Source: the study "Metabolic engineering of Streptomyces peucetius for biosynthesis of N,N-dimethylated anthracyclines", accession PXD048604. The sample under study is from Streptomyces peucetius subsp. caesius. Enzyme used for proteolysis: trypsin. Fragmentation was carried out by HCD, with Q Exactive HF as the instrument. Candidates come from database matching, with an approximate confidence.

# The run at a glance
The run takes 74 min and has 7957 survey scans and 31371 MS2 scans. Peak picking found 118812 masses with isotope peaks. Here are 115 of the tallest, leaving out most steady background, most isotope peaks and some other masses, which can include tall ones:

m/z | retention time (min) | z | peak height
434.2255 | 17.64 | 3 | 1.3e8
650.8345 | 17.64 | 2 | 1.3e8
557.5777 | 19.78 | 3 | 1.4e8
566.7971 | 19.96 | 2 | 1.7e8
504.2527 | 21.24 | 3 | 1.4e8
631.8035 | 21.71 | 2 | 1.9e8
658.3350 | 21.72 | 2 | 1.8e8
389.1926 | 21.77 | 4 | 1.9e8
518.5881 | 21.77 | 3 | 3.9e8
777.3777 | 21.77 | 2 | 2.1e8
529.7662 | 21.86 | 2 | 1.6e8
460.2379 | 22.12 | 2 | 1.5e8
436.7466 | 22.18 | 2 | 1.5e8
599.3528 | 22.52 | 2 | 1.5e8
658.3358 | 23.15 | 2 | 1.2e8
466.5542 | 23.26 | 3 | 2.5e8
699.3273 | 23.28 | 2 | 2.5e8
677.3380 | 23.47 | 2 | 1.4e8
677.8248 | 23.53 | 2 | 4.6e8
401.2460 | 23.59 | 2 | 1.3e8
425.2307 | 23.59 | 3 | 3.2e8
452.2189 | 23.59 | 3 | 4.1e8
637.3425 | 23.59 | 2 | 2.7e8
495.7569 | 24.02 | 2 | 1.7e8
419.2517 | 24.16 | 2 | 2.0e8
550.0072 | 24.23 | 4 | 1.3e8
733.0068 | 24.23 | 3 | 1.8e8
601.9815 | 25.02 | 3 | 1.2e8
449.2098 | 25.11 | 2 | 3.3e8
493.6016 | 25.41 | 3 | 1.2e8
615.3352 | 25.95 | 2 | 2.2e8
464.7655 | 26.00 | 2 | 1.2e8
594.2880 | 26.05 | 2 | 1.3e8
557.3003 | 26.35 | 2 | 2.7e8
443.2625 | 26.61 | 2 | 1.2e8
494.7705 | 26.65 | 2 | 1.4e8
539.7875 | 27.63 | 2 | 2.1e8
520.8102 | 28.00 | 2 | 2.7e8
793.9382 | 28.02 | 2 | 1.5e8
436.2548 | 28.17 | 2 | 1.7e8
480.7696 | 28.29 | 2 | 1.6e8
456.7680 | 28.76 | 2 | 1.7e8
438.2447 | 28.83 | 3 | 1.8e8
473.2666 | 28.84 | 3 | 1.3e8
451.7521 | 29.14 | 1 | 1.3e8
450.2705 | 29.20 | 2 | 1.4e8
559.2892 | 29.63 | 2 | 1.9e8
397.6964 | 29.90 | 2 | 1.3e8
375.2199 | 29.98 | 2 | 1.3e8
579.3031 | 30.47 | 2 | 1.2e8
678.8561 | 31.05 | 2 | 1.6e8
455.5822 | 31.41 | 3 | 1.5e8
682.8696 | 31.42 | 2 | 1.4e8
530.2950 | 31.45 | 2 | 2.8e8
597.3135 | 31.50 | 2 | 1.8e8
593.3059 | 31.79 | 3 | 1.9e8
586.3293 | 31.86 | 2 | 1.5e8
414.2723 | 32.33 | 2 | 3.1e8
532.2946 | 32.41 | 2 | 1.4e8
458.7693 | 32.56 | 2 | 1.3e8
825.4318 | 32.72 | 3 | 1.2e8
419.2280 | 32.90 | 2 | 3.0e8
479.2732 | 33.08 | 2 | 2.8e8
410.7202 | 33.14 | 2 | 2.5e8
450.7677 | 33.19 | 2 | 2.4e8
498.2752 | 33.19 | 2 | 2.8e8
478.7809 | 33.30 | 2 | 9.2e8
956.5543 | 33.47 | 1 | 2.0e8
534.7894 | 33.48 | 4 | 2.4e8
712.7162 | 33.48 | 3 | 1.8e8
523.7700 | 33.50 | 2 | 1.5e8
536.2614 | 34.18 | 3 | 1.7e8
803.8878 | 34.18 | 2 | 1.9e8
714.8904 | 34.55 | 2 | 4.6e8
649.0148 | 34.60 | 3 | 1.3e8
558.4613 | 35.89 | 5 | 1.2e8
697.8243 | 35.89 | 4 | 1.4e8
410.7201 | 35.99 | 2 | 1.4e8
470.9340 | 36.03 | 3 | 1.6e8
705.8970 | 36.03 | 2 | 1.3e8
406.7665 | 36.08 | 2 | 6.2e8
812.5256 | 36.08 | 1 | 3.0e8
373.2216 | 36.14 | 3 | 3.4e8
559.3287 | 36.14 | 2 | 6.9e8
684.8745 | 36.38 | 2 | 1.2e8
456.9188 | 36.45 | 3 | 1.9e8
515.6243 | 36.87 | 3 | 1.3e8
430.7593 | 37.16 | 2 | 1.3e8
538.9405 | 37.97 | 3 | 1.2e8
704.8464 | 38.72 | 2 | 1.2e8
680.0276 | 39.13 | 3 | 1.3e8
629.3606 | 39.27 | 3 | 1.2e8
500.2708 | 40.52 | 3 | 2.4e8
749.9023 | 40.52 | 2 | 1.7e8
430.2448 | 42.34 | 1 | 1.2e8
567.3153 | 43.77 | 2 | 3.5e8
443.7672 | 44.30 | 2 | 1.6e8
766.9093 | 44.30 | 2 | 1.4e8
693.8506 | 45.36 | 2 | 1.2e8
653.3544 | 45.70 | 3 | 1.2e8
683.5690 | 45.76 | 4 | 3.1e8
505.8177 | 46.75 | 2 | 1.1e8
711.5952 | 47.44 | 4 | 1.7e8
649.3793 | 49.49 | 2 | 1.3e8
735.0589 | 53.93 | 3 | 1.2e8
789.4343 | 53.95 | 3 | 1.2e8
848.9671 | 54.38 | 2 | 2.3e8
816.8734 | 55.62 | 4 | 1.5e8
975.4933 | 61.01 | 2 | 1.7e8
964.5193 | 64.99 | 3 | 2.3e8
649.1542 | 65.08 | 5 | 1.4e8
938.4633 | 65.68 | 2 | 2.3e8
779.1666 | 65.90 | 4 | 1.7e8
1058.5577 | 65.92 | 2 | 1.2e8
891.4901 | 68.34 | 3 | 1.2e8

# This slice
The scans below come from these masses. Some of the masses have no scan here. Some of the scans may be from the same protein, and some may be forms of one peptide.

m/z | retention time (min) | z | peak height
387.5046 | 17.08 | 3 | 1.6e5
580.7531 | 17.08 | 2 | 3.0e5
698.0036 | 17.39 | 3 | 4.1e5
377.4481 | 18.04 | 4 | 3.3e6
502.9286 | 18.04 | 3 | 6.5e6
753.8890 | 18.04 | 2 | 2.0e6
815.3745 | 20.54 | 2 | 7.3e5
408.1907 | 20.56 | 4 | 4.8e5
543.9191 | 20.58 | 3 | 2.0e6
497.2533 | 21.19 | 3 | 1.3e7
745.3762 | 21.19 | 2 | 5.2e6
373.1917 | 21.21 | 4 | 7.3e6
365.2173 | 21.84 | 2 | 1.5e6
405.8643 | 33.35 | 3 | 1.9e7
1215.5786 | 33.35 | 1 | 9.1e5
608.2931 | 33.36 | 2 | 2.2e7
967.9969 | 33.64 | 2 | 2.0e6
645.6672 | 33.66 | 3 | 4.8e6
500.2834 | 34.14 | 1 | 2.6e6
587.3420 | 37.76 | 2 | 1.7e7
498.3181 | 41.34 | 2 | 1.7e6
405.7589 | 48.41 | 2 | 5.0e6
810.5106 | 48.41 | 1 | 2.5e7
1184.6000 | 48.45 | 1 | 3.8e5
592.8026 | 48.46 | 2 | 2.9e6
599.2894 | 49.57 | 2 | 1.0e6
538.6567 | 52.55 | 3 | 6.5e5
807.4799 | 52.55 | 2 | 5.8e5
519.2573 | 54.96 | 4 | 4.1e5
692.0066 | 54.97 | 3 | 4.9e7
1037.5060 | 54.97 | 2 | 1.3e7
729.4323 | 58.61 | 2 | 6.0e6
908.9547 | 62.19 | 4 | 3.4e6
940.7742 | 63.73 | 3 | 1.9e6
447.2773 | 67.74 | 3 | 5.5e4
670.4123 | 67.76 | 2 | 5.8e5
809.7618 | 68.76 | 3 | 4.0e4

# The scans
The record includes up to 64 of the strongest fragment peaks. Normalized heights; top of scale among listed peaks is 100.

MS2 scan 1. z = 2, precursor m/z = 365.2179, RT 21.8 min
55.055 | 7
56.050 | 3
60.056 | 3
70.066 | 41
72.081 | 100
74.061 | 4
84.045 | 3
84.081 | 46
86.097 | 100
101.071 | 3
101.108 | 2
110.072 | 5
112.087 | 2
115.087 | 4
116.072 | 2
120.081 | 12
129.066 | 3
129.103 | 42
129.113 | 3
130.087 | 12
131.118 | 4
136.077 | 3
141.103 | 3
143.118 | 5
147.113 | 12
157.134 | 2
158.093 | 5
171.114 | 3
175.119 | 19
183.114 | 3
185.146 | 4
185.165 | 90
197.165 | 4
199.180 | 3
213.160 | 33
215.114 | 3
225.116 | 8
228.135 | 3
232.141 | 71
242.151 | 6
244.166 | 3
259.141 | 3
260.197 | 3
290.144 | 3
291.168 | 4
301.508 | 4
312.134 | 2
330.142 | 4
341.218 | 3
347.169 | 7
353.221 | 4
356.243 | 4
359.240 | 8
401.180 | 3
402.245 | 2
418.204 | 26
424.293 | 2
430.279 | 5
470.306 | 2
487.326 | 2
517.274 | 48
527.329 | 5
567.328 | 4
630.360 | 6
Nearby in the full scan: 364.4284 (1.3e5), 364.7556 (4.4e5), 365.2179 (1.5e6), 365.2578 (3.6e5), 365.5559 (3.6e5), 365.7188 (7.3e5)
Candidates: {"VLVADGR": 0.99}
Protein: Signal recognition particle receptor FtsY (ftsY, A0ABY6IFF2)
Labelled peaks: 175.119: y1, 232.141: y2, 347.169: y3, 418.204: y4, 517.274: y5, 259.141: y5^2+, 630.360: y6, 213.160: b2, 158.093: y1-NH3, 215.114: y2-NH3, 330.142: y3-NH3, 401.180: y4-NH3, 185.165: a2, 143.118: internal VA-CO, 171.114: internal VA, 72.081: immonium V, 86.097: immonium L/I, 112.087: immonium R-NH3, 129.113: immonium R

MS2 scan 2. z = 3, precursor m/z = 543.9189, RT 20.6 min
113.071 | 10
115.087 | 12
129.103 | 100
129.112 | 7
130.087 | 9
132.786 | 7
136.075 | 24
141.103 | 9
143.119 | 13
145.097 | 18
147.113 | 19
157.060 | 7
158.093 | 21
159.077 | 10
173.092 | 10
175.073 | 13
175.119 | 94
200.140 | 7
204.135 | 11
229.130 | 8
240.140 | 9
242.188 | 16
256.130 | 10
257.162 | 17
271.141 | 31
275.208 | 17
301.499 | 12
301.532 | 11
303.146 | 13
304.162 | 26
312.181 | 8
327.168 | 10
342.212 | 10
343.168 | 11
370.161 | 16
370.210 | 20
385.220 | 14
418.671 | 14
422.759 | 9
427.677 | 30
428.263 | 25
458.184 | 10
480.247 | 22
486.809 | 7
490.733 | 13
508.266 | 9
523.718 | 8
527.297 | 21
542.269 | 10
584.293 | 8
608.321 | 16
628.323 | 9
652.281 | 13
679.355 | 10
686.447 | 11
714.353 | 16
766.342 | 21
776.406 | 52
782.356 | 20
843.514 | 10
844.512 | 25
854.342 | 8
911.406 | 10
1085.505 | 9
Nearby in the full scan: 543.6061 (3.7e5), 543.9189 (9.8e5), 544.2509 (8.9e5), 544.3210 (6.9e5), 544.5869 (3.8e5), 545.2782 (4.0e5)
Candidates: {"DSGDHRADPAQYAAR": 0.99}
Labelled peaks: 175.119: y1, 608.321: y5, 679.355: y6, 776.406: y7, 628.323: y11^2+, 714.353: y13^2+, 370.161: b7^2+, 854.342: b8, 427.677: b8^2+, 158.093: y1-NH3, 229.130: y2-NH3, 418.671: b8-H2O^2+, 175.073: a2, 129.112: immonium R, 136.075: immonium Y

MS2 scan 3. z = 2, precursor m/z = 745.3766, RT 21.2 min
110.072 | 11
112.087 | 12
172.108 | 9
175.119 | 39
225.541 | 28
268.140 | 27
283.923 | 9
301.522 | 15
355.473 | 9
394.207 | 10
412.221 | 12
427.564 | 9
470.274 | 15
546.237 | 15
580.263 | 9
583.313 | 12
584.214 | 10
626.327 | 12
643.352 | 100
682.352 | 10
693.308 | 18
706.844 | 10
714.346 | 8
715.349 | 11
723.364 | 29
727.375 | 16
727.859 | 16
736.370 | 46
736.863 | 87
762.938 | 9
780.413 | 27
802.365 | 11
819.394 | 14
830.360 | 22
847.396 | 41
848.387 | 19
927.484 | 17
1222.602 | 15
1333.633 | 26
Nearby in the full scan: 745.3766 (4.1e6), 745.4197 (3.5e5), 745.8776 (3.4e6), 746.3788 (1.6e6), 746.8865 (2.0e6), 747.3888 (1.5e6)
Candidates: {"[Gln->pyro-Glu]-QRGTHFHPGTGVGR": 0.90}
Protein: Large ribosomal subunit protein bL27 (rpmA, A0ABY6I7Z9)
Labelled peaks: 175.119: y1, 643.352: y7, 780.413: y8, 927.484: y9, 1222.602: y12, 268.140: b2, 847.396: b7, 580.263: b11^2+, 626.327: y7-NH3, 546.237: b5-NH3, 693.308: b6-NH3, 830.360: b7-NH3, 736.370: parent-H2O^2+, 736.863: parent-NH3^2+, 412.221: internal PGTGV, 110.072: immonium H, 112.087: immonium R-NH3

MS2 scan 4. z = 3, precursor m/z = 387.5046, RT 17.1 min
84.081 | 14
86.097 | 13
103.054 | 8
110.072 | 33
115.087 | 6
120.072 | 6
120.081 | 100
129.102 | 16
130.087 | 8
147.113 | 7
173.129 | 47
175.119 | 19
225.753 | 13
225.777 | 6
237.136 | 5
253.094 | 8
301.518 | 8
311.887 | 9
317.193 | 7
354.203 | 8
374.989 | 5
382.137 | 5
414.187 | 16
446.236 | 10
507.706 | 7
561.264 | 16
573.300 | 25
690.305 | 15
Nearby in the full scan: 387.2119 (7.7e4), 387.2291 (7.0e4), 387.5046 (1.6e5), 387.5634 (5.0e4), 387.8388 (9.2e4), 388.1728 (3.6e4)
Candidates: {"FADHEDEAAR": 0.99}
Protein: TetR/AcrR family transcriptional regulator (OGH68_16770, A0ABY6IAI6)
Labelled peaks: 175.119: y1, 317.193: y3, 446.236: y4, 561.264: y5, 690.305: y6, 414.187: y7^2+, 253.094: internal DH, 382.137: internal DHE, 110.072: immonium H, 120.081: immonium F

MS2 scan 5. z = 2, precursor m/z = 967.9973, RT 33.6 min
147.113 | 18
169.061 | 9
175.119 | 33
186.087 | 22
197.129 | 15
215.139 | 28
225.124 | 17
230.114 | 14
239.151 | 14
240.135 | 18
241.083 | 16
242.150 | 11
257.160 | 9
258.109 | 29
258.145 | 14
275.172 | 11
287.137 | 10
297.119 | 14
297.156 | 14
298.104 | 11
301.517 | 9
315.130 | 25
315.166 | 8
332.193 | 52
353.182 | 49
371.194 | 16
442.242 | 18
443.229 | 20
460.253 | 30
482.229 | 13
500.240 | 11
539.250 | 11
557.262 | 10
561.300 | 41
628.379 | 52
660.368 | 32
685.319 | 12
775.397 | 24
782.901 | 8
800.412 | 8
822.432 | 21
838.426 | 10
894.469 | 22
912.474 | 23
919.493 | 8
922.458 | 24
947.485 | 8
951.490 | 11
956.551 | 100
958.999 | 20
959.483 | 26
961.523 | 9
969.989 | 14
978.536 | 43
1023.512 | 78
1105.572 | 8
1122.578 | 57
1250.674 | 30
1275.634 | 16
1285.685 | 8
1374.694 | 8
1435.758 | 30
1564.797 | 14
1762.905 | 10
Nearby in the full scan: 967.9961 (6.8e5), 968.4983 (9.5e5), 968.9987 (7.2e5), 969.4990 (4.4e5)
Candidates: {"ELQEGQKVTFDVTQGQK": 0.99}
Protein: Cold-shock protein (OGH68_08765, A0ABY6I3K5)
Labelled peaks: 147.113: y1, 275.172: y2, 332.193: y3, 460.253: y4, 561.300: y5, 660.368: y6, 775.397: y7, 922.458: y8, 1023.512: y9, 1122.578: y10, 1250.674: y11, 1435.758: y13, 1564.797: y14, 782.901: y14^2+, 371.194: b3, 500.240: b4, 557.262: b5, 685.319: b6, 912.474: b8, 1275.634: b11, 1374.694: b12, 257.160: y2-H2O, 258.145: y2-NH3, 315.166: y3-NH3, 442.242: y4-H2O, 443.229: y4-NH3, 838.426: y15-NH3^2+, 225.124: b2-H2O, 353.182: b3-H2O, 482.229: b4-H2O, 539.250: b5-H2O, 894.469: b8-H2O, 215.139: a2, 958.999: parent-H2O^2+, 959.483: parent-NH3^2+, 186.087: internal GQ, 230.114: internal TQ, 242.150: internal LQ, 258.109: internal QE, 287.137: internal TQG, 297.119: internal QEG-H2O, 315.130: internal QEG

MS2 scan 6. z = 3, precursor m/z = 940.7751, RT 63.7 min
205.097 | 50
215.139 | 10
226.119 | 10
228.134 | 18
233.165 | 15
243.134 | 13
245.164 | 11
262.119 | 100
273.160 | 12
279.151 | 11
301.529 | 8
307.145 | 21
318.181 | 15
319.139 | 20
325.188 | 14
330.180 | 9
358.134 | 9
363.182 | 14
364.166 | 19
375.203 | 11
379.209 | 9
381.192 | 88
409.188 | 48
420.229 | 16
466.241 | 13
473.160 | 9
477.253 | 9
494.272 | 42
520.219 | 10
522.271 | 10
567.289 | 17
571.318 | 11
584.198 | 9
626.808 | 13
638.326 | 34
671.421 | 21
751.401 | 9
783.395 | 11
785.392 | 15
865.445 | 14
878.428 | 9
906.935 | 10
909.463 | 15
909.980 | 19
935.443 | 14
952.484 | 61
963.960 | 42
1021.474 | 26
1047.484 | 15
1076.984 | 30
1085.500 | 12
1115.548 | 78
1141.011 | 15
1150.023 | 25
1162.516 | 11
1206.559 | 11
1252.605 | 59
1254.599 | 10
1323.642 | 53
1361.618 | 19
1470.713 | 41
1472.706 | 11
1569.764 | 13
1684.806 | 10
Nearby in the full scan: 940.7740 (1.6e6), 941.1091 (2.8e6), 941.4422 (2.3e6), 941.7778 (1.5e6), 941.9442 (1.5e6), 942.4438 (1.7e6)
Candidates: {"GFGFIEQDGGGADVFAHYSNIATSGFR": 0.99}
Protein: Cold-shock protein (OGH68_08765, A0ABY6I3K5)
Labelled peaks: 379.209: y3, 466.241: y4, 567.289: y5, 638.326: y6, 865.445: y8, 952.484: y9, 1115.548: y10, 1252.605: y11, 626.808: y11^2+, 1323.642: y12, 1470.713: y13, 785.392: y14^2+, 1684.806: y15, 878.428: y16^2+, 906.935: y17^2+, 935.443: y18^2+, 963.960: y19^2+, 1021.474: y20^2+, 1085.500: y21^2+, 1150.023: y22^2+, 1206.559: y23^2+, 205.097: b2, 262.119: b3, 409.188: b4, 522.271: b5, 1076.984: y21-NH3^2+, 1141.011: y22-H2O^2+, 381.192: a4, 215.139: internal IE-CO, 228.134: internal NI, 243.134: internal IE, 318.181: internal GFI, 358.134: internal QDGG

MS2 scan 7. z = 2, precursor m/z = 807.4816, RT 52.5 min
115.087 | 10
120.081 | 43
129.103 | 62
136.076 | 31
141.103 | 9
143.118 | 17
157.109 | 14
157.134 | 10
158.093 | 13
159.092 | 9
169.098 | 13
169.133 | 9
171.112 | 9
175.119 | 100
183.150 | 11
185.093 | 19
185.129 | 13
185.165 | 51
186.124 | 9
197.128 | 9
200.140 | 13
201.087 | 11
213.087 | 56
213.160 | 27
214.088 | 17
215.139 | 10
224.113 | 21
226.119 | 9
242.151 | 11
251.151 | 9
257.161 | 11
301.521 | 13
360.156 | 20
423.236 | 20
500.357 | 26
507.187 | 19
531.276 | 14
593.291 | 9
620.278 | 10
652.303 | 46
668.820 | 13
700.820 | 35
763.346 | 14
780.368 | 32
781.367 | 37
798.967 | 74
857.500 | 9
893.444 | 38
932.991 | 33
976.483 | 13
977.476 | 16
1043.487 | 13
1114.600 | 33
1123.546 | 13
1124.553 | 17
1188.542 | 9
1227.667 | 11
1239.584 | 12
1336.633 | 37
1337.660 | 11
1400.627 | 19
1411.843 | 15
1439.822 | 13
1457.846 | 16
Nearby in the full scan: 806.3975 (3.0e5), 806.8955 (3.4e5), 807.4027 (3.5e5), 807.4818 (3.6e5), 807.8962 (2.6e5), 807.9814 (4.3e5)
Candidates: {"RFGGQVVLAGEILVR": 0.90}
Protein: Large ribosomal subunit protein bL27 (rpmA, A0ABY6I7Z9)
Labelled peaks: 175.119: y1, 500.357: y4, 1457.846: y14, 857.500: b8, 1114.600: b11, 1227.667: b12, 1439.822: b14, 157.109: y1-H2O, 158.093: y1-NH3, 257.161: y2-NH3, 1411.843: a14, 798.967: parent-NH3^2+, 242.151: internal LAG, 120.081: immonium F
Looks chimeric with: VIPDFM[Oxidation]LQGGDFTR, charge 2, m/z 806.40; its peaks: 213.160: b2, 423.236: y3, 652.303: y6, 780.368: y7, 893.444: y8

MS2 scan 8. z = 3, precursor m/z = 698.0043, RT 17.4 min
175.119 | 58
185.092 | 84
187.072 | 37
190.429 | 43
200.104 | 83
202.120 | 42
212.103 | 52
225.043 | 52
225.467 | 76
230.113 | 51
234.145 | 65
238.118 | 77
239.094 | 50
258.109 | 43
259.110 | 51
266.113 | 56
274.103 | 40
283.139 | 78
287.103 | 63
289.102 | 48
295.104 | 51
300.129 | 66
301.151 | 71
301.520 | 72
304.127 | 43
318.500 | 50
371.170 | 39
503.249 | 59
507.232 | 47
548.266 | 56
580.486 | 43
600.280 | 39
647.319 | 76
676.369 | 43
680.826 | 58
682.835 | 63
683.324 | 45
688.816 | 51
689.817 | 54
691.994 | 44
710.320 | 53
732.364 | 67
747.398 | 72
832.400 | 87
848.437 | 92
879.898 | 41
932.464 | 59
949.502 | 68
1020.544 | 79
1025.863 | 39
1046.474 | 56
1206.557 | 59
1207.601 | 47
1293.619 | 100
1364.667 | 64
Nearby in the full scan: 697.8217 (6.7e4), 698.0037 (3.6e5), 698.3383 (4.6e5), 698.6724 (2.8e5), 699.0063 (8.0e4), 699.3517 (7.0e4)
Candidates: {"QTAQGNQASGEATTAKNEASK": 0.99}
Labelled peaks: 234.145: y2, 548.266: y5, 676.369: y6, 747.398: y7, 848.437: y8, 949.502: y9, 1020.544: y10, 1293.619: y13, 647.319: y13^2+, 1364.667: y14, 682.835: y14^2+, 832.400: y17^2+, 230.113: b2, 301.151: b3, 600.280: b6, 932.464: y9-NH3, 212.103: b2-H2O, 283.139: b3-H2O, 710.320: b7-H2O, 202.120: a2, 691.994: parent-H2O^3+, 187.072: internal GE, 200.104: internal AQ, 258.109: internal GEA, 274.103: internal SGE, 300.129: internal QGN, 371.170: internal AQGN

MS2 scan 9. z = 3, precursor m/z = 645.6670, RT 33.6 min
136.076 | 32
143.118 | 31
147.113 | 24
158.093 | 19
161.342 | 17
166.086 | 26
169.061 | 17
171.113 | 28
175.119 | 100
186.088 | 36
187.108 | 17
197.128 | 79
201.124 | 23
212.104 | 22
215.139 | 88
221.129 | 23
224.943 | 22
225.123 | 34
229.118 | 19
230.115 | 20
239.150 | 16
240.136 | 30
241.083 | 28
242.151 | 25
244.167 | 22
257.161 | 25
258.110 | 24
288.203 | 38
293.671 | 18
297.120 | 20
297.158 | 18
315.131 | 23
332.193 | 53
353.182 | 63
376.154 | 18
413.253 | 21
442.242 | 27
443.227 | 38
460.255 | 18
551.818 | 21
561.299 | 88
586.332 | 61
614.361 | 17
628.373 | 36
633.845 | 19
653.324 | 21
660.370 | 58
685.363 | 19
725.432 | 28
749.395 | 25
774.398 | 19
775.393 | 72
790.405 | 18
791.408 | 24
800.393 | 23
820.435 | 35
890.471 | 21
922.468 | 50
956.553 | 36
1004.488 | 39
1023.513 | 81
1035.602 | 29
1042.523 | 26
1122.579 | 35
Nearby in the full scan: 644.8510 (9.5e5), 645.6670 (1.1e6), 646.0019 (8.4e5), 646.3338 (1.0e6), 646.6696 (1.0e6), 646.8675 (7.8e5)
The same neutral mass as scan 5, at another charge and at about the same time. Recurring here: that scan's y3, y4, y5, y6, y7, y8, y9 and y10.
Candidates: {"ELQEGQKVTFDVTQGQK": 0.99}
Protein: Cold-shock protein (OGH68_08765, A0ABY6I3K5)
Labelled peaks: 147.113: y1, 332.193: y3, 460.255: y4, 561.299: y5, 660.370: y6, 775.393: y7, 922.468: y8, 1023.513: y9, 1122.579: y10, 257.161: y2-H2O, 442.242: y4-H2O, 443.227: y4-NH3, 774.398: y14-NH3^2+, 225.123: b2-H2O, 353.182: b3-H2O, 215.139: a2, 297.120: internal QEG-H2O, 315.131: internal QEG, 413.253: internal GQKV

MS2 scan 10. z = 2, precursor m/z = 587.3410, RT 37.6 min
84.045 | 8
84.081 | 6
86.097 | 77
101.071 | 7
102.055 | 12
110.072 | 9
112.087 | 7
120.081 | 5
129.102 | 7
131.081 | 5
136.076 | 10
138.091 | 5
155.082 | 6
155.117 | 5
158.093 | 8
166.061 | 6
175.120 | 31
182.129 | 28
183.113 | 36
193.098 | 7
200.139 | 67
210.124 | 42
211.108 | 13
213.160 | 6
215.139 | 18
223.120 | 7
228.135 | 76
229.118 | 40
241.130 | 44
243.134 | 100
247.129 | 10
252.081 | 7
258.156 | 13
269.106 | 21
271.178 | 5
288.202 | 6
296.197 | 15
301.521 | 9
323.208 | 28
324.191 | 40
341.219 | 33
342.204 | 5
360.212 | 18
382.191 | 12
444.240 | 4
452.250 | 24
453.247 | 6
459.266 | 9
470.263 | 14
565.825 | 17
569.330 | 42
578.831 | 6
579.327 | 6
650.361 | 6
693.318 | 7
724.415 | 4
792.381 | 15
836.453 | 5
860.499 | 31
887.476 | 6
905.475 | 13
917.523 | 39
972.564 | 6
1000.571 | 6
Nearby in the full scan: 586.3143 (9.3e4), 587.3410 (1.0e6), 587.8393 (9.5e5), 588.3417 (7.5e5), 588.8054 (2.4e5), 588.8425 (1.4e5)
Candidates: none found

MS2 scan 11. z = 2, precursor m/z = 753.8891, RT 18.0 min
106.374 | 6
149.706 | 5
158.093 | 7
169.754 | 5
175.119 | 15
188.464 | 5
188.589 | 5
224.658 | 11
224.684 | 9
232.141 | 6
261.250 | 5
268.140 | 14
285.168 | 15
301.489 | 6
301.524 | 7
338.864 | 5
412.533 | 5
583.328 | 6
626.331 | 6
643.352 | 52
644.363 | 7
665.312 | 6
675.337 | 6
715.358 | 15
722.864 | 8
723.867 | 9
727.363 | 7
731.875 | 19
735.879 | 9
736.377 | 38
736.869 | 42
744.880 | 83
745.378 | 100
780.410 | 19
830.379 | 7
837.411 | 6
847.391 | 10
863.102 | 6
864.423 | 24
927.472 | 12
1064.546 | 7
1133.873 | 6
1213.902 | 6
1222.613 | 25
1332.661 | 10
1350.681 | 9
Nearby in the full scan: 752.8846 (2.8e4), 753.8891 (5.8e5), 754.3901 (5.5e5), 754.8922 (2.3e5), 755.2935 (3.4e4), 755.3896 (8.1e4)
Relative to scan 3, the neutral mass is about 17.02 Da heavier. The peaks in common include scan 3's y1, y7, y8, y9 and y12. Shifted by that mass: that scan's b2 to 285.168, b7 to 864.423.
Candidates: {"QRGTHFHPGTGVGR": 0.99}
Protein: Large ribosomal subunit protein bL27 (rpmA, A0ABY6I7Z9)
Labelled peaks: 175.119: y1, 232.141: y2, 643.352: y7, 780.410: y8, 927.472: y9, 1064.546: y10, 1222.613: y12, 285.168: b2, 727.363: b6, 864.423: b7, 1332.661: b13, 158.093: y1-NH3, 626.331: y7-NH3, 268.140: b2-NH3, 847.391: b7-NH3, 744.880: parent-H2O^2+, 745.378: parent-NH3^2+

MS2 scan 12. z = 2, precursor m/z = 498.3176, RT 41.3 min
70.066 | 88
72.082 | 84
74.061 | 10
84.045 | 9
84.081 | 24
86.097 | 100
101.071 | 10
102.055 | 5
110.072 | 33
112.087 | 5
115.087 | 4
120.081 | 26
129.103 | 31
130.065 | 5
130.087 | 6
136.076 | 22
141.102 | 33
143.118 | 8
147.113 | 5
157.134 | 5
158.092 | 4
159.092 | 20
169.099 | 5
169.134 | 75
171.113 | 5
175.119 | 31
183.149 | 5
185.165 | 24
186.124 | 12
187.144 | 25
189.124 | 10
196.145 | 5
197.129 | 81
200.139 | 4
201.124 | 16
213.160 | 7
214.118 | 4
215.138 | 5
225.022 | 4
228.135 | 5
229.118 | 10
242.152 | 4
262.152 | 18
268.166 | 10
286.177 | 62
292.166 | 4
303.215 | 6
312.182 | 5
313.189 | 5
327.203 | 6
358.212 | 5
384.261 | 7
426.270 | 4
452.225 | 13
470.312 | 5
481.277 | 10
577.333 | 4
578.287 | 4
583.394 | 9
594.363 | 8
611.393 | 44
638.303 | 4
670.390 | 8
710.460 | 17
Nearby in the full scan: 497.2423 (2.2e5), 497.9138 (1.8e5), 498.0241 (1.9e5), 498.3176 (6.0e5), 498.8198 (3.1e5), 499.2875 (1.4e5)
Candidates: {"[Carbamidomethyl]-KVVNIVPVA": 0.75, "K[Carbamidomethyl]VVNIVPVA": 0.10}
Protein: Large ribosomal subunit protein bL27 (rpmA, A0ABY6I7Z9)
Labelled peaks (top candidate): 189.124: y2, 286.177: y3, 186.124: b1, 384.261: b3, 611.393: b5, 710.460: b6, 171.113: y2-H2O, 268.166: b2-NH3, 481.277: b4-NH3, 594.363: b5-NH3, 583.394: a5, 313.189: internal VVN, 327.203: internal VNI, 426.270: internal VVNI, 70.066: immonium P, 72.082: immonium V, 84.081: immonium K-NH3, 86.097: immonium L/I

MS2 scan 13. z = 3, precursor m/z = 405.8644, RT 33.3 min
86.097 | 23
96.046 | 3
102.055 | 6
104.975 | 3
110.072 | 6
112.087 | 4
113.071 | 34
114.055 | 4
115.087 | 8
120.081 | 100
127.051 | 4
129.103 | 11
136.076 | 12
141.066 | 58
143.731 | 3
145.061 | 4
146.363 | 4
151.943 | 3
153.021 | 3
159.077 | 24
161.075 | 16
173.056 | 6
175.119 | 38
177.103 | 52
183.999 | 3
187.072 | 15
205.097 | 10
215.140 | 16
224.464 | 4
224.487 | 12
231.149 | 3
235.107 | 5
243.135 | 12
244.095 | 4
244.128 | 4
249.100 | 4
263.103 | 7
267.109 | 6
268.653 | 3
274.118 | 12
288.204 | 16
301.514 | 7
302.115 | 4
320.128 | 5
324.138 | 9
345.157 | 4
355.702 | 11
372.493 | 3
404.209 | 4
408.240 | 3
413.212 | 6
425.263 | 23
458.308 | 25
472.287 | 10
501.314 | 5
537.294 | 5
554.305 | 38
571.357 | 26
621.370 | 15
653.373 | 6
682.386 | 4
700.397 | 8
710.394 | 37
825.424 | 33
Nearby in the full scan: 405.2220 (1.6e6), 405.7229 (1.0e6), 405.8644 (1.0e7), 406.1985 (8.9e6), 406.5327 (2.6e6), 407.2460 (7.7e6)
Candidates: {"ADGFDGVEHLR": 0.99}
Labelled peaks: 175.119: y1, 288.204: y2, 425.263: y3, 554.305: y4, 653.373: y5, 710.394: y6, 355.702: y6^2+, 825.424: y7, 413.212: y7^2+, 187.072: b2, 244.095: b3, 408.240: y3-NH3, 268.653: y4-H2O^2+, 404.209: y7-H2O^2+, 159.077: a2, 145.061: internal DG-CO, 173.056: internal DG, 177.103: internal GF-CO, 205.097: internal GF, 235.107: internal FD-CO, 249.100: internal EH-H2O, 263.103: internal FD, 267.109: internal EH, 86.097: immonium L/I, 102.055: immonium E, 110.072: immonium H, 112.087: immonium R-NH3, 120.081: immonium F

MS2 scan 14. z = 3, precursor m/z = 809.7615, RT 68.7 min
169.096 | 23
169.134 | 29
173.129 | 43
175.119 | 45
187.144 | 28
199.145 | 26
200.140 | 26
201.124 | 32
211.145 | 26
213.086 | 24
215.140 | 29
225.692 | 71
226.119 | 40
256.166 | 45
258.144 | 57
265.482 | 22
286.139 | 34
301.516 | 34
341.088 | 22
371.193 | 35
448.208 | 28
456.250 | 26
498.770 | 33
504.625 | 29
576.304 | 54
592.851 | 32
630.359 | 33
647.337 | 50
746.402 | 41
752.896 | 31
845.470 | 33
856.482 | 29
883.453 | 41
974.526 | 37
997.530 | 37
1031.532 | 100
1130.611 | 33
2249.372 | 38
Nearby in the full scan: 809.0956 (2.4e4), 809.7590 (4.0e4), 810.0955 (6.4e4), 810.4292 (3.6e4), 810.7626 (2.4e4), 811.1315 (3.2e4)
Candidates: unidentified

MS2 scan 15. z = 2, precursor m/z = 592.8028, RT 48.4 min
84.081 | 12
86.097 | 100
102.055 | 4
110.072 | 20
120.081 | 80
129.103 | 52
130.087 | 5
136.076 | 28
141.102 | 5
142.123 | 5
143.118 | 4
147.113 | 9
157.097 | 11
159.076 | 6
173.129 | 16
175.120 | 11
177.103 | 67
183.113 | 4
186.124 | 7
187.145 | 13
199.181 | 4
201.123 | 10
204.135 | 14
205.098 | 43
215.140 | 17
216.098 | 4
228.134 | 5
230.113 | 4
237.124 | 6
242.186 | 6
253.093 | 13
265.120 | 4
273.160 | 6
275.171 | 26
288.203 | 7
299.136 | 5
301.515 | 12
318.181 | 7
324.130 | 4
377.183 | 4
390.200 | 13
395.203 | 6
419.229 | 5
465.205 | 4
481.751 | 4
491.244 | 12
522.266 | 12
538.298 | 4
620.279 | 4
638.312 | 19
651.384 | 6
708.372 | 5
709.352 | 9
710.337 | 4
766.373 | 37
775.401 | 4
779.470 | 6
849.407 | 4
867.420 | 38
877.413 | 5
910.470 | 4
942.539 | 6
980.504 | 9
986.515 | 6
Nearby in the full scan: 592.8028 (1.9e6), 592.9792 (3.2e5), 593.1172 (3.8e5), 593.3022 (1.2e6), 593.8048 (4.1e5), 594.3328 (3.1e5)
Candidates: {"GFLTGAFTDAGK": 0.99}
Labelled peaks: 147.113: y1, 204.135: y2, 275.171: y3, 390.200: y4, 491.244: y5, 638.312: y6, 709.352: y7, 766.373: y8, 867.420: y9, 980.504: y10, 205.098: b2, 318.181: b3, 419.229: b4, 129.103: y1-H2O, 130.087: y1-NH3, 186.124: y2-H2O, 849.407: y9-H2O, 481.751: y10-H2O^2+, 177.103: a2, 159.076: internal TG, 187.145: internal LT-CO, 215.140: internal LT, 230.113: internal TGA, 377.183: internal TGAF, 84.081: immonium K-NH3, 86.097: immonium L/I, 120.081: immonium F

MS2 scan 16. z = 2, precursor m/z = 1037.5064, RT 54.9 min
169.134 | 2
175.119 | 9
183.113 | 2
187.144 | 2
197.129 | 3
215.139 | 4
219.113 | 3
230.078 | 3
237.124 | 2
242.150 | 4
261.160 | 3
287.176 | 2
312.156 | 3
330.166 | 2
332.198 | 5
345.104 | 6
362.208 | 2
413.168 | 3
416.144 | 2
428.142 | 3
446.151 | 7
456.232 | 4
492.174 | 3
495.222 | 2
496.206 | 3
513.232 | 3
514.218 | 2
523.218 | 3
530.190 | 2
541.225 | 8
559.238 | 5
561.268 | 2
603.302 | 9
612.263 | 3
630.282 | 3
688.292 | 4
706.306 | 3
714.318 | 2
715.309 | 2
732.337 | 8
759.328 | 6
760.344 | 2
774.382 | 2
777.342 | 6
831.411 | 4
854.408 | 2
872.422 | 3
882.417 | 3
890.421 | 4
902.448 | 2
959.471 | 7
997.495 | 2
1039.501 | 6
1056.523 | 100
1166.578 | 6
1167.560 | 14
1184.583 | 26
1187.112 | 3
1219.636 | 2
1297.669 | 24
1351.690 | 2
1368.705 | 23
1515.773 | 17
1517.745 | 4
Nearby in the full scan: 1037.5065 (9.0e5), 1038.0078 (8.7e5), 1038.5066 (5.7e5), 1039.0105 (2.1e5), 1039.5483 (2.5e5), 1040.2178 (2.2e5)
Candidates: {"GGDDTLFALQPGAVEFGSHR": 0.99}
Protein: Large ribosomal subunit protein bL27 (rpmA, A0ABY6I7Z9)
Labelled peaks: 175.119: y1, 456.232: y4, 603.302: y5, 732.337: y6, 831.411: y7, 902.448: y8, 959.471: y9, 1056.523: y10, 1184.583: y11, 1297.669: y12, 1368.705: y13, 1515.773: y14, 230.078: b3, 345.104: b4, 446.151: b5, 559.238: b6, 706.306: b7, 777.342: b8, 890.421: b9, 1039.501: y10-NH3, 1166.578: y11-H2O, 1167.560: y11-NH3, 428.142: b5-H2O, 541.225: b6-H2O, 688.292: b7-H2O, 759.328: b8-H2O, 872.422: b9-H2O, 187.144: internal TL-CO, 197.129: internal TL-H2O, 215.139: internal TL, 219.113: internal FA, 242.150: internal LQ, 261.160: internal LF, 312.156: internal DTL-H2O, 330.166: internal DTL, 332.198: internal LFA, 362.208: internal TLF

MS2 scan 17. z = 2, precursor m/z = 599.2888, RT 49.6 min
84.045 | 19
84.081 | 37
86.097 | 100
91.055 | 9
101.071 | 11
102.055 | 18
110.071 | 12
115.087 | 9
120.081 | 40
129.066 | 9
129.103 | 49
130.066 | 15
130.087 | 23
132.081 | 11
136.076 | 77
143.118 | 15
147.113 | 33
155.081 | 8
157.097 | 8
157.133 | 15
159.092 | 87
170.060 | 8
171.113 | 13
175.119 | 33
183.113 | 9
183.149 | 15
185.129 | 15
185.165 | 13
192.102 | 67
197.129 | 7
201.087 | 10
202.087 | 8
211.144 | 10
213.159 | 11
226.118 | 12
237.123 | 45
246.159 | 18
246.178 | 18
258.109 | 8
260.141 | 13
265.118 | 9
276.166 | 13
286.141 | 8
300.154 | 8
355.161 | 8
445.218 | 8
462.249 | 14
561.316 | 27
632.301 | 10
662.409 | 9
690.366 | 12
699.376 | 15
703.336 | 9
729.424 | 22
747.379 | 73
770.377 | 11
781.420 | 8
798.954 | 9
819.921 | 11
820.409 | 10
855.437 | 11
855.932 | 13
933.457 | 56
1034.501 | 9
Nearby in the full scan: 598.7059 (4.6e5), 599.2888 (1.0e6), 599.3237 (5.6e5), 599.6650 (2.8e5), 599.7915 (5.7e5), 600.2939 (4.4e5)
Candidates: {"YTWGEVWTR": 0.99}
Labelled peaks: 175.119: y1, 276.166: y2, 462.249: y3, 561.316: y4, 690.366: y5, 747.379: y6, 933.457: y7, 1034.501: y8, 265.118: b2, 445.218: y3-NH3, 237.123: a2, 286.141: internal GEV, 84.045: immonium E-H2O, 102.055: immonium E, 136.076: immonium Y, 159.092: immonium W

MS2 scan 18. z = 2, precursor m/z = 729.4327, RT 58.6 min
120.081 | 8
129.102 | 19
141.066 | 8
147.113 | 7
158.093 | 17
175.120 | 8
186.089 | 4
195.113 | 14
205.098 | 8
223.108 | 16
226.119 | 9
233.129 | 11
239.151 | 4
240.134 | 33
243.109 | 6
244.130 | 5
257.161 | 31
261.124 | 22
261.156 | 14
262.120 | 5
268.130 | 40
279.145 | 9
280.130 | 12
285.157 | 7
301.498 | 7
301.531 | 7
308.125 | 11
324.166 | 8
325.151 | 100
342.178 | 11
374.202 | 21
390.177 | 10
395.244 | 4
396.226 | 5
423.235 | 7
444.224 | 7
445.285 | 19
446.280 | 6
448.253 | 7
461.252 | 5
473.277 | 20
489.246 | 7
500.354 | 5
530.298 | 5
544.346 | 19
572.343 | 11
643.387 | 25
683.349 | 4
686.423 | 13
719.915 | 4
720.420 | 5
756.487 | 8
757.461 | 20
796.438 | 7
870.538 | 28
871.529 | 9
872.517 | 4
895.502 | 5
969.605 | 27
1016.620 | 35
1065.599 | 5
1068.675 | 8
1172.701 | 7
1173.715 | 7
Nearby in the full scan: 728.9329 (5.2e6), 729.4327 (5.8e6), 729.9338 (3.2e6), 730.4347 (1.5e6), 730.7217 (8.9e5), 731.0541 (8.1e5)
Candidates: {"FGGQVVLAGEILVR": 0.99}
Protein: Large ribosomal subunit protein bL27 (rpmA, A0ABY6I7Z9)
Labelled peaks: 175.120: y1, 500.354: y4, 686.423: y6, 757.461: y7, 870.538: y8, 969.605: y9, 1068.675: y10, 205.098: b2, 262.120: b3, 390.177: b4, 489.246: b5, 158.093: y1-NH3, 257.161: y2-NH3, 461.252: a5, 720.420: parent-H2O^2+, 243.109: internal GGQ, 285.157: internal GQV, 342.178: internal GGQV, 120.081: immonium F

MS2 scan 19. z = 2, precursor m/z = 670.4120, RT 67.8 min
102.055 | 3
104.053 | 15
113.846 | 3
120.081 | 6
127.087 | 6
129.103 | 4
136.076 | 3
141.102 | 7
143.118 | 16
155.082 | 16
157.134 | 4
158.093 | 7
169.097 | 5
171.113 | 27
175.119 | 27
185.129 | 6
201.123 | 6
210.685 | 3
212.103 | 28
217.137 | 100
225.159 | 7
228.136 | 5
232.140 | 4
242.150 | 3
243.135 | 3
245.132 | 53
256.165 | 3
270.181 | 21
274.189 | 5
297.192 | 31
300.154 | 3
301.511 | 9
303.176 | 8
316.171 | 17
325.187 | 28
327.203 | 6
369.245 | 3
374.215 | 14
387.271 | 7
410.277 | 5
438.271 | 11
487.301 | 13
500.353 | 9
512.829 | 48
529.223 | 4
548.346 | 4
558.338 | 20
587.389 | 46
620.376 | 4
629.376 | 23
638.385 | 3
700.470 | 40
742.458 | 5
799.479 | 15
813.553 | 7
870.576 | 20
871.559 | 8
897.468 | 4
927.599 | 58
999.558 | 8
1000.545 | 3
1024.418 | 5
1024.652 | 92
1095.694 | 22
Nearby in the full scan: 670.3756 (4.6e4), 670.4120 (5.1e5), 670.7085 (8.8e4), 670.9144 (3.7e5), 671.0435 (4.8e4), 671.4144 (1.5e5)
Candidates: {"MLAPGGLLSLLVR": 0.99}
Protein: Methyltransferase domain-containing protein (OGH68_09530, A0ABY6IHG2)
Labelled peaks: 175.119: y1, 274.189: y2, 387.271: y3, 500.353: y4, 587.389: y5, 700.470: y6, 813.553: y7, 870.576: y8, 927.599: y9, 1024.652: y10, 512.829: y10^2+, 1095.694: y11, 548.346: y11^2+, 245.132: b2, 316.171: b3, 158.093: y1-NH3, 217.137: a2, 127.087: internal PG-CO, 141.102: internal AP-CO, 155.082: internal PG, 157.134: internal LA-CO, 169.097: internal AP, 185.129: internal LA, 201.123: internal LS, 212.103: internal PGG, 228.136: internal GGL, 325.187: internal PGGL, 438.271: internal PGGLL, 104.053: immonium M
Looks chimeric with: AVVVGGDLADLEAGLAALAAGR, charge 3, m/z 670.38; its peaks: 171.113: b2, 232.140: y2, 270.181: b3, 303.176: y3, 374.215: y4, 487.301: y5, 558.338: y6, 629.376: y7, 742.458: y8, 799.479: y9, 897.468: b10, 999.558: y11

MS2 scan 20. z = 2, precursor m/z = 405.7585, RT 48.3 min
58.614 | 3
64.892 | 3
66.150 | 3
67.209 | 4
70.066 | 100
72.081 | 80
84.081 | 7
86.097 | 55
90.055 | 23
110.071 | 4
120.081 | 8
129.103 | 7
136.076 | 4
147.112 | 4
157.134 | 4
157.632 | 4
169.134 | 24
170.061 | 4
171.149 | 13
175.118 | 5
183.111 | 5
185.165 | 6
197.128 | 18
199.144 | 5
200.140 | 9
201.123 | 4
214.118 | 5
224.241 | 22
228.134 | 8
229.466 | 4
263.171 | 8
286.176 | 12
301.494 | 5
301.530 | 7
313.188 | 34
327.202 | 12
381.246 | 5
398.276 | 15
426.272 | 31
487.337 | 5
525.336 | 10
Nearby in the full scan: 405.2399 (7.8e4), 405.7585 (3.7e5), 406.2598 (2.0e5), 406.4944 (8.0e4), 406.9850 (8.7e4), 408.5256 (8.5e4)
Candidates: {"VVNIVPVA": 0.95}
Protein: Large ribosomal subunit protein bL27 (rpmA, A0ABY6I7Z9)
Labelled peaks: 90.055: y1, 286.176: y3, 199.144: b2, 313.188: b3, 426.272: b4, 525.336: b5, 171.149: a2, 398.276: a4, 169.134: internal VP-CO, 197.128: internal VP, 200.140: internal NI-CO, 214.118: internal VN, 228.134: internal NI, 327.202: internal VNI, 70.066: immonium P, 72.081: immonium V, 86.097: immonium L/I

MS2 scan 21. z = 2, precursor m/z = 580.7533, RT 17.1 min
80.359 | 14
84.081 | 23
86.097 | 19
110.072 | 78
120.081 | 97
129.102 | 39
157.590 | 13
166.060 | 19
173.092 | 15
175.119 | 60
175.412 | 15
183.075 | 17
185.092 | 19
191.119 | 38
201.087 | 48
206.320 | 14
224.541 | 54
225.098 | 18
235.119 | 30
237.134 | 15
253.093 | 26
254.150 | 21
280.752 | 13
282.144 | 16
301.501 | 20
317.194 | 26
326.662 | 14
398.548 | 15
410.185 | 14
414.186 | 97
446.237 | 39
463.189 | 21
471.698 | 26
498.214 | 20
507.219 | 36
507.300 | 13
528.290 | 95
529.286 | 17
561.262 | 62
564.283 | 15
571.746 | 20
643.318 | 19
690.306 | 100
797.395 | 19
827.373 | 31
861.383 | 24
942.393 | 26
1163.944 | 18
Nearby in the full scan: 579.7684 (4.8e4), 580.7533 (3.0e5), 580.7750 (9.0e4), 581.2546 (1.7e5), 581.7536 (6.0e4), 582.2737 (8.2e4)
The same neutral mass as scan 4, in a different charge state and at about the same time. Shared peaks include that scan's y1, y3, y4, y5, y6 and y7^2+.
Candidates: {"FADHEDEAAR": 0.99}
Protein: TetR/AcrR family transcriptional regulator (OGH68_16770, A0ABY6IAI6)
Labelled peaks: 175.119: y1, 317.194: y3, 446.237: y4, 561.262: y5, 690.306: y6, 827.373: y7, 414.186: y7^2+, 942.393: y8, 471.698: y8^2+, 507.219: y9^2+, 463.189: y8-NH3^2+, 498.214: y9-H2O^2+, 191.119: a2, 571.746: parent-H2O^2+, 173.092: internal EA-CO, 183.075: internal EA-H2O, 201.087: internal EA, 225.098: internal DH-CO, 253.093: internal DH, 110.072: immonium H, 120.081: immonium F

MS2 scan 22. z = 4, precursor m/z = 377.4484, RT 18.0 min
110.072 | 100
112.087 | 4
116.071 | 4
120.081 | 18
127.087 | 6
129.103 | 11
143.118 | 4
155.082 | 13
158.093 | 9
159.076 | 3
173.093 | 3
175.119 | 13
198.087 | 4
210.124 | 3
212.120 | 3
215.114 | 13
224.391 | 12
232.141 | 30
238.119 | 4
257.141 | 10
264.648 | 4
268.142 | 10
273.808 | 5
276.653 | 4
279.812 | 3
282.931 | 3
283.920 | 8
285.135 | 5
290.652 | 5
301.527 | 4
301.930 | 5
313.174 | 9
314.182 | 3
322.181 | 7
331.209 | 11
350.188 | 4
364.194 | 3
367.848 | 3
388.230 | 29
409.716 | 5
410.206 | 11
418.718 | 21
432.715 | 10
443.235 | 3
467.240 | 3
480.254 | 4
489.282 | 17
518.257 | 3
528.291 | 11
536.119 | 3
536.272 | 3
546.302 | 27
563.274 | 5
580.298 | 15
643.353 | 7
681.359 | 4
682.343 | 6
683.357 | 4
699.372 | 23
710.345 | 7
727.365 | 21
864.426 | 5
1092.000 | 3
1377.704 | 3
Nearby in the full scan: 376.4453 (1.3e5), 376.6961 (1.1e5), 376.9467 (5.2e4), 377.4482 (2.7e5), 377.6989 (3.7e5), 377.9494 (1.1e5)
The same neutral mass as scan 11, at another charge and at about the same time. The peaks in common include that scan's b6, b7, y1, y2 and y7.
Candidates: {"QRGTHFHPGTGVGR": 0.99}
Protein: Large ribosomal subunit protein bL27 (rpmA, A0ABY6I7Z9)
Labelled peaks: 175.119: y1, 232.141: y2, 331.209: y3, 388.230: y4, 489.282: y5, 546.302: y6, 643.353: y7, 322.181: y7^2+, 443.235: b4, 580.298: b5, 290.652: b5^2+, 727.365: b6, 864.426: b7, 432.715: b7^2+, 158.093: y1-NH3, 215.114: y2-NH3, 314.182: y3-NH3, 528.291: y6-H2O, 264.648: y6-H2O^2+, 313.174: y7-H2O^2+, 268.142: b2-NH3, 563.274: b5-NH3, 710.345: b6-NH3, 699.372: a6, 127.087: internal PG-CO, 155.082: internal PG, 159.076: internal GT, 257.141: internal HF-CO, 285.135: internal HF, 110.072: immonium H, 112.087: immonium R-NH3, 120.081: immonium F

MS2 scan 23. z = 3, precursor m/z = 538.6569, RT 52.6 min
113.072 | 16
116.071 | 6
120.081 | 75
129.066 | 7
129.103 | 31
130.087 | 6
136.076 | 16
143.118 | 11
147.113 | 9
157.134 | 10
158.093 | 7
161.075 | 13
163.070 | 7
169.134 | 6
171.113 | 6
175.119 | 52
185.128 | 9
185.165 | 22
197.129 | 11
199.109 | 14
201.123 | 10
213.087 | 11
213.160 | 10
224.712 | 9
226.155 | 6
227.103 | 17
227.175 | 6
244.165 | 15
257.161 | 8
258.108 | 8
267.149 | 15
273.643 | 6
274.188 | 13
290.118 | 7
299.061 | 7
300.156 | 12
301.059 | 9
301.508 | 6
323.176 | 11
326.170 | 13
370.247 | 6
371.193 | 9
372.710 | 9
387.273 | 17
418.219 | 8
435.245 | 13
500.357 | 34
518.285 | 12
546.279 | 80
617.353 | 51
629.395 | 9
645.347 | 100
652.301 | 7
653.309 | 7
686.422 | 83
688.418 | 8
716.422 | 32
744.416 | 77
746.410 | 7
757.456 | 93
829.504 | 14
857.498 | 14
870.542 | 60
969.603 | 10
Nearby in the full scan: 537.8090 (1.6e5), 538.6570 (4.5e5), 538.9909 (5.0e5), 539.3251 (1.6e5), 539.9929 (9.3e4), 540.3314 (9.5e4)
The same neutral mass as scan 7, in a different charge state and at about the same time. The peaks in common include scan 7's b8, y1 and y4.
Candidates: {"RFGGQVVLAGEILVR": 0.99}
Protein: Large ribosomal subunit protein bL27 (rpmA, A0ABY6I7Z9)
Labelled peaks: 175.119: y1, 274.188: y2, 387.273: y3, 500.357: y4, 629.395: y5, 686.422: y6, 757.456: y7, 870.542: y8, 969.603: y9, 418.219: b4, 546.279: b5, 273.643: b5^2+, 645.347: b6, 323.176: b6^2+, 744.416: b7, 372.710: b7^2+, 857.498: b8, 158.093: y1-NH3, 257.161: y2-NH3, 370.247: y3-NH3, 518.285: a5, 617.353: a6, 716.422: a7, 829.504: a8, 129.066: internal AG, 157.134: internal LA-CO, 185.128: internal LA, 185.165: internal VL-CO, 213.160: internal VL, 227.175: internal IL, 258.108: internal AGE, 300.156: internal GEI, 371.193: internal LAGE, 120.081: immonium F

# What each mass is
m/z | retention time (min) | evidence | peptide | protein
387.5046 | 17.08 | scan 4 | FADHEDEAAR | TetR/AcrR family transcriptional regulator (A0ABY6IAI6)
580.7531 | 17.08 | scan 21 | FADHEDEAAR | TetR/AcrR family transcriptional regulator (A0ABY6IAI6)
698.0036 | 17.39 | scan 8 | QTAQGNQASGEATTAKNEASK | -
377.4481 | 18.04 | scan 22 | QRGTHFHPGTGVGR | rpmA
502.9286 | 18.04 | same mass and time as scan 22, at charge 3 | QRGTHFHPGTGVGR | rpmA
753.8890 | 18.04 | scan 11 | QRGTHFHPGTGVGR | rpmA
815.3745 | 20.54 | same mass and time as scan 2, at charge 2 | DSGDHRADPAQYAAR | -
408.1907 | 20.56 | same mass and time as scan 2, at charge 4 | DSGDHRADPAQYAAR | -
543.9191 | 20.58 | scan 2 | DSGDHRADPAQYAAR | -
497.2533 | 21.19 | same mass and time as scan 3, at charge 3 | [Gln->pyro-Glu]-QRGTHFHPGTGVGR | rpmA
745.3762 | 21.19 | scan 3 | [Gln->pyro-Glu]-QRGTHFHPGTGVGR | rpmA
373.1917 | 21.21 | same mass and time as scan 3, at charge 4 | [Gln->pyro-Glu]-QRGTHFHPGTGVGR | rpmA
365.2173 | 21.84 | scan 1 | VLVADGR | ftsY
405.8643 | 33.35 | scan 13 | ADGFDGVEHLR | -
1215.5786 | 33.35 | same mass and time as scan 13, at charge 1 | ADGFDGVEHLR | -
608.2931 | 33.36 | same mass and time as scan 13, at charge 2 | ADGFDGVEHLR | -
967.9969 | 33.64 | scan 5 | ELQEGQKVTFDVTQGQK | Cold-shock protein (A0ABY6I3K5)
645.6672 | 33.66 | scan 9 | ELQEGQKVTFDVTQGQK | Cold-shock protein (A0ABY6I3K5)
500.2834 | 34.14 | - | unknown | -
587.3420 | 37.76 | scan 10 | unknown | -
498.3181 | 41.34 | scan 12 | [Carbamidomethyl]-KVVNIVPVA (site uncertain) | rpmA
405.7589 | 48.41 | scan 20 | VVNIVPVA | rpmA
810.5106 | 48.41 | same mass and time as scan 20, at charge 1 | VVNIVPVA | rpmA
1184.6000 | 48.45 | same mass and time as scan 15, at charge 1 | GFLTGAFTDAGK | -
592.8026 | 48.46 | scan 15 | GFLTGAFTDAGK | -
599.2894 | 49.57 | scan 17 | YTWGEVWTR | -
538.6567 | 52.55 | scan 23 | RFGGQVVLAGEILVR | rpmA
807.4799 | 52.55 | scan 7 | RFGGQVVLAGEILVR | rpmA
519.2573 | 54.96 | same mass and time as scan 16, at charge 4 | GGDDTLFALQPGAVEFGSHR | rpmA
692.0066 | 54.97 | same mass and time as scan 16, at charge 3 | GGDDTLFALQPGAVEFGSHR | rpmA
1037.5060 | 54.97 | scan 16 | GGDDTLFALQPGAVEFGSHR | rpmA
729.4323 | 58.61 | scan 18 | FGGQVVLAGEILVR | rpmA
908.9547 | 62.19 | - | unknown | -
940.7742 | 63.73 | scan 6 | GFGFIEQDGGGADVFAHYSNIATSGFR | Cold-shock protein (A0ABY6I3K5)
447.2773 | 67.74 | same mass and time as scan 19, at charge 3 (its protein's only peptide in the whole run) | MLAPGGLLSLLVR | Methyltransferase domain-containing protein (A0ABY6IHG2) (rests on one peptide)
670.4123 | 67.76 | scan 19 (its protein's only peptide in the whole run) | MLAPGGLLSLLVR | Methyltransferase domain-containing protein (A0ABY6IHG2) (rests on one peptide)
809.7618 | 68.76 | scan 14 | unknown | -

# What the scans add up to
- Scans 3, 7, 11, 12, 16, 18, 20, 22 and 23: 6 peptides of Large ribosomal subunit protein bL27 (rpmA, A0ABY6I7Z9). These scans cover residues 25-73 and 76-84 of its 84 residues.
- Scans 5, 6 and 9: 2 peptides of Cold-shock protein (OGH68_08765, A0ABY6I3K5). These scans cover residues 14-57 of its 67 residues.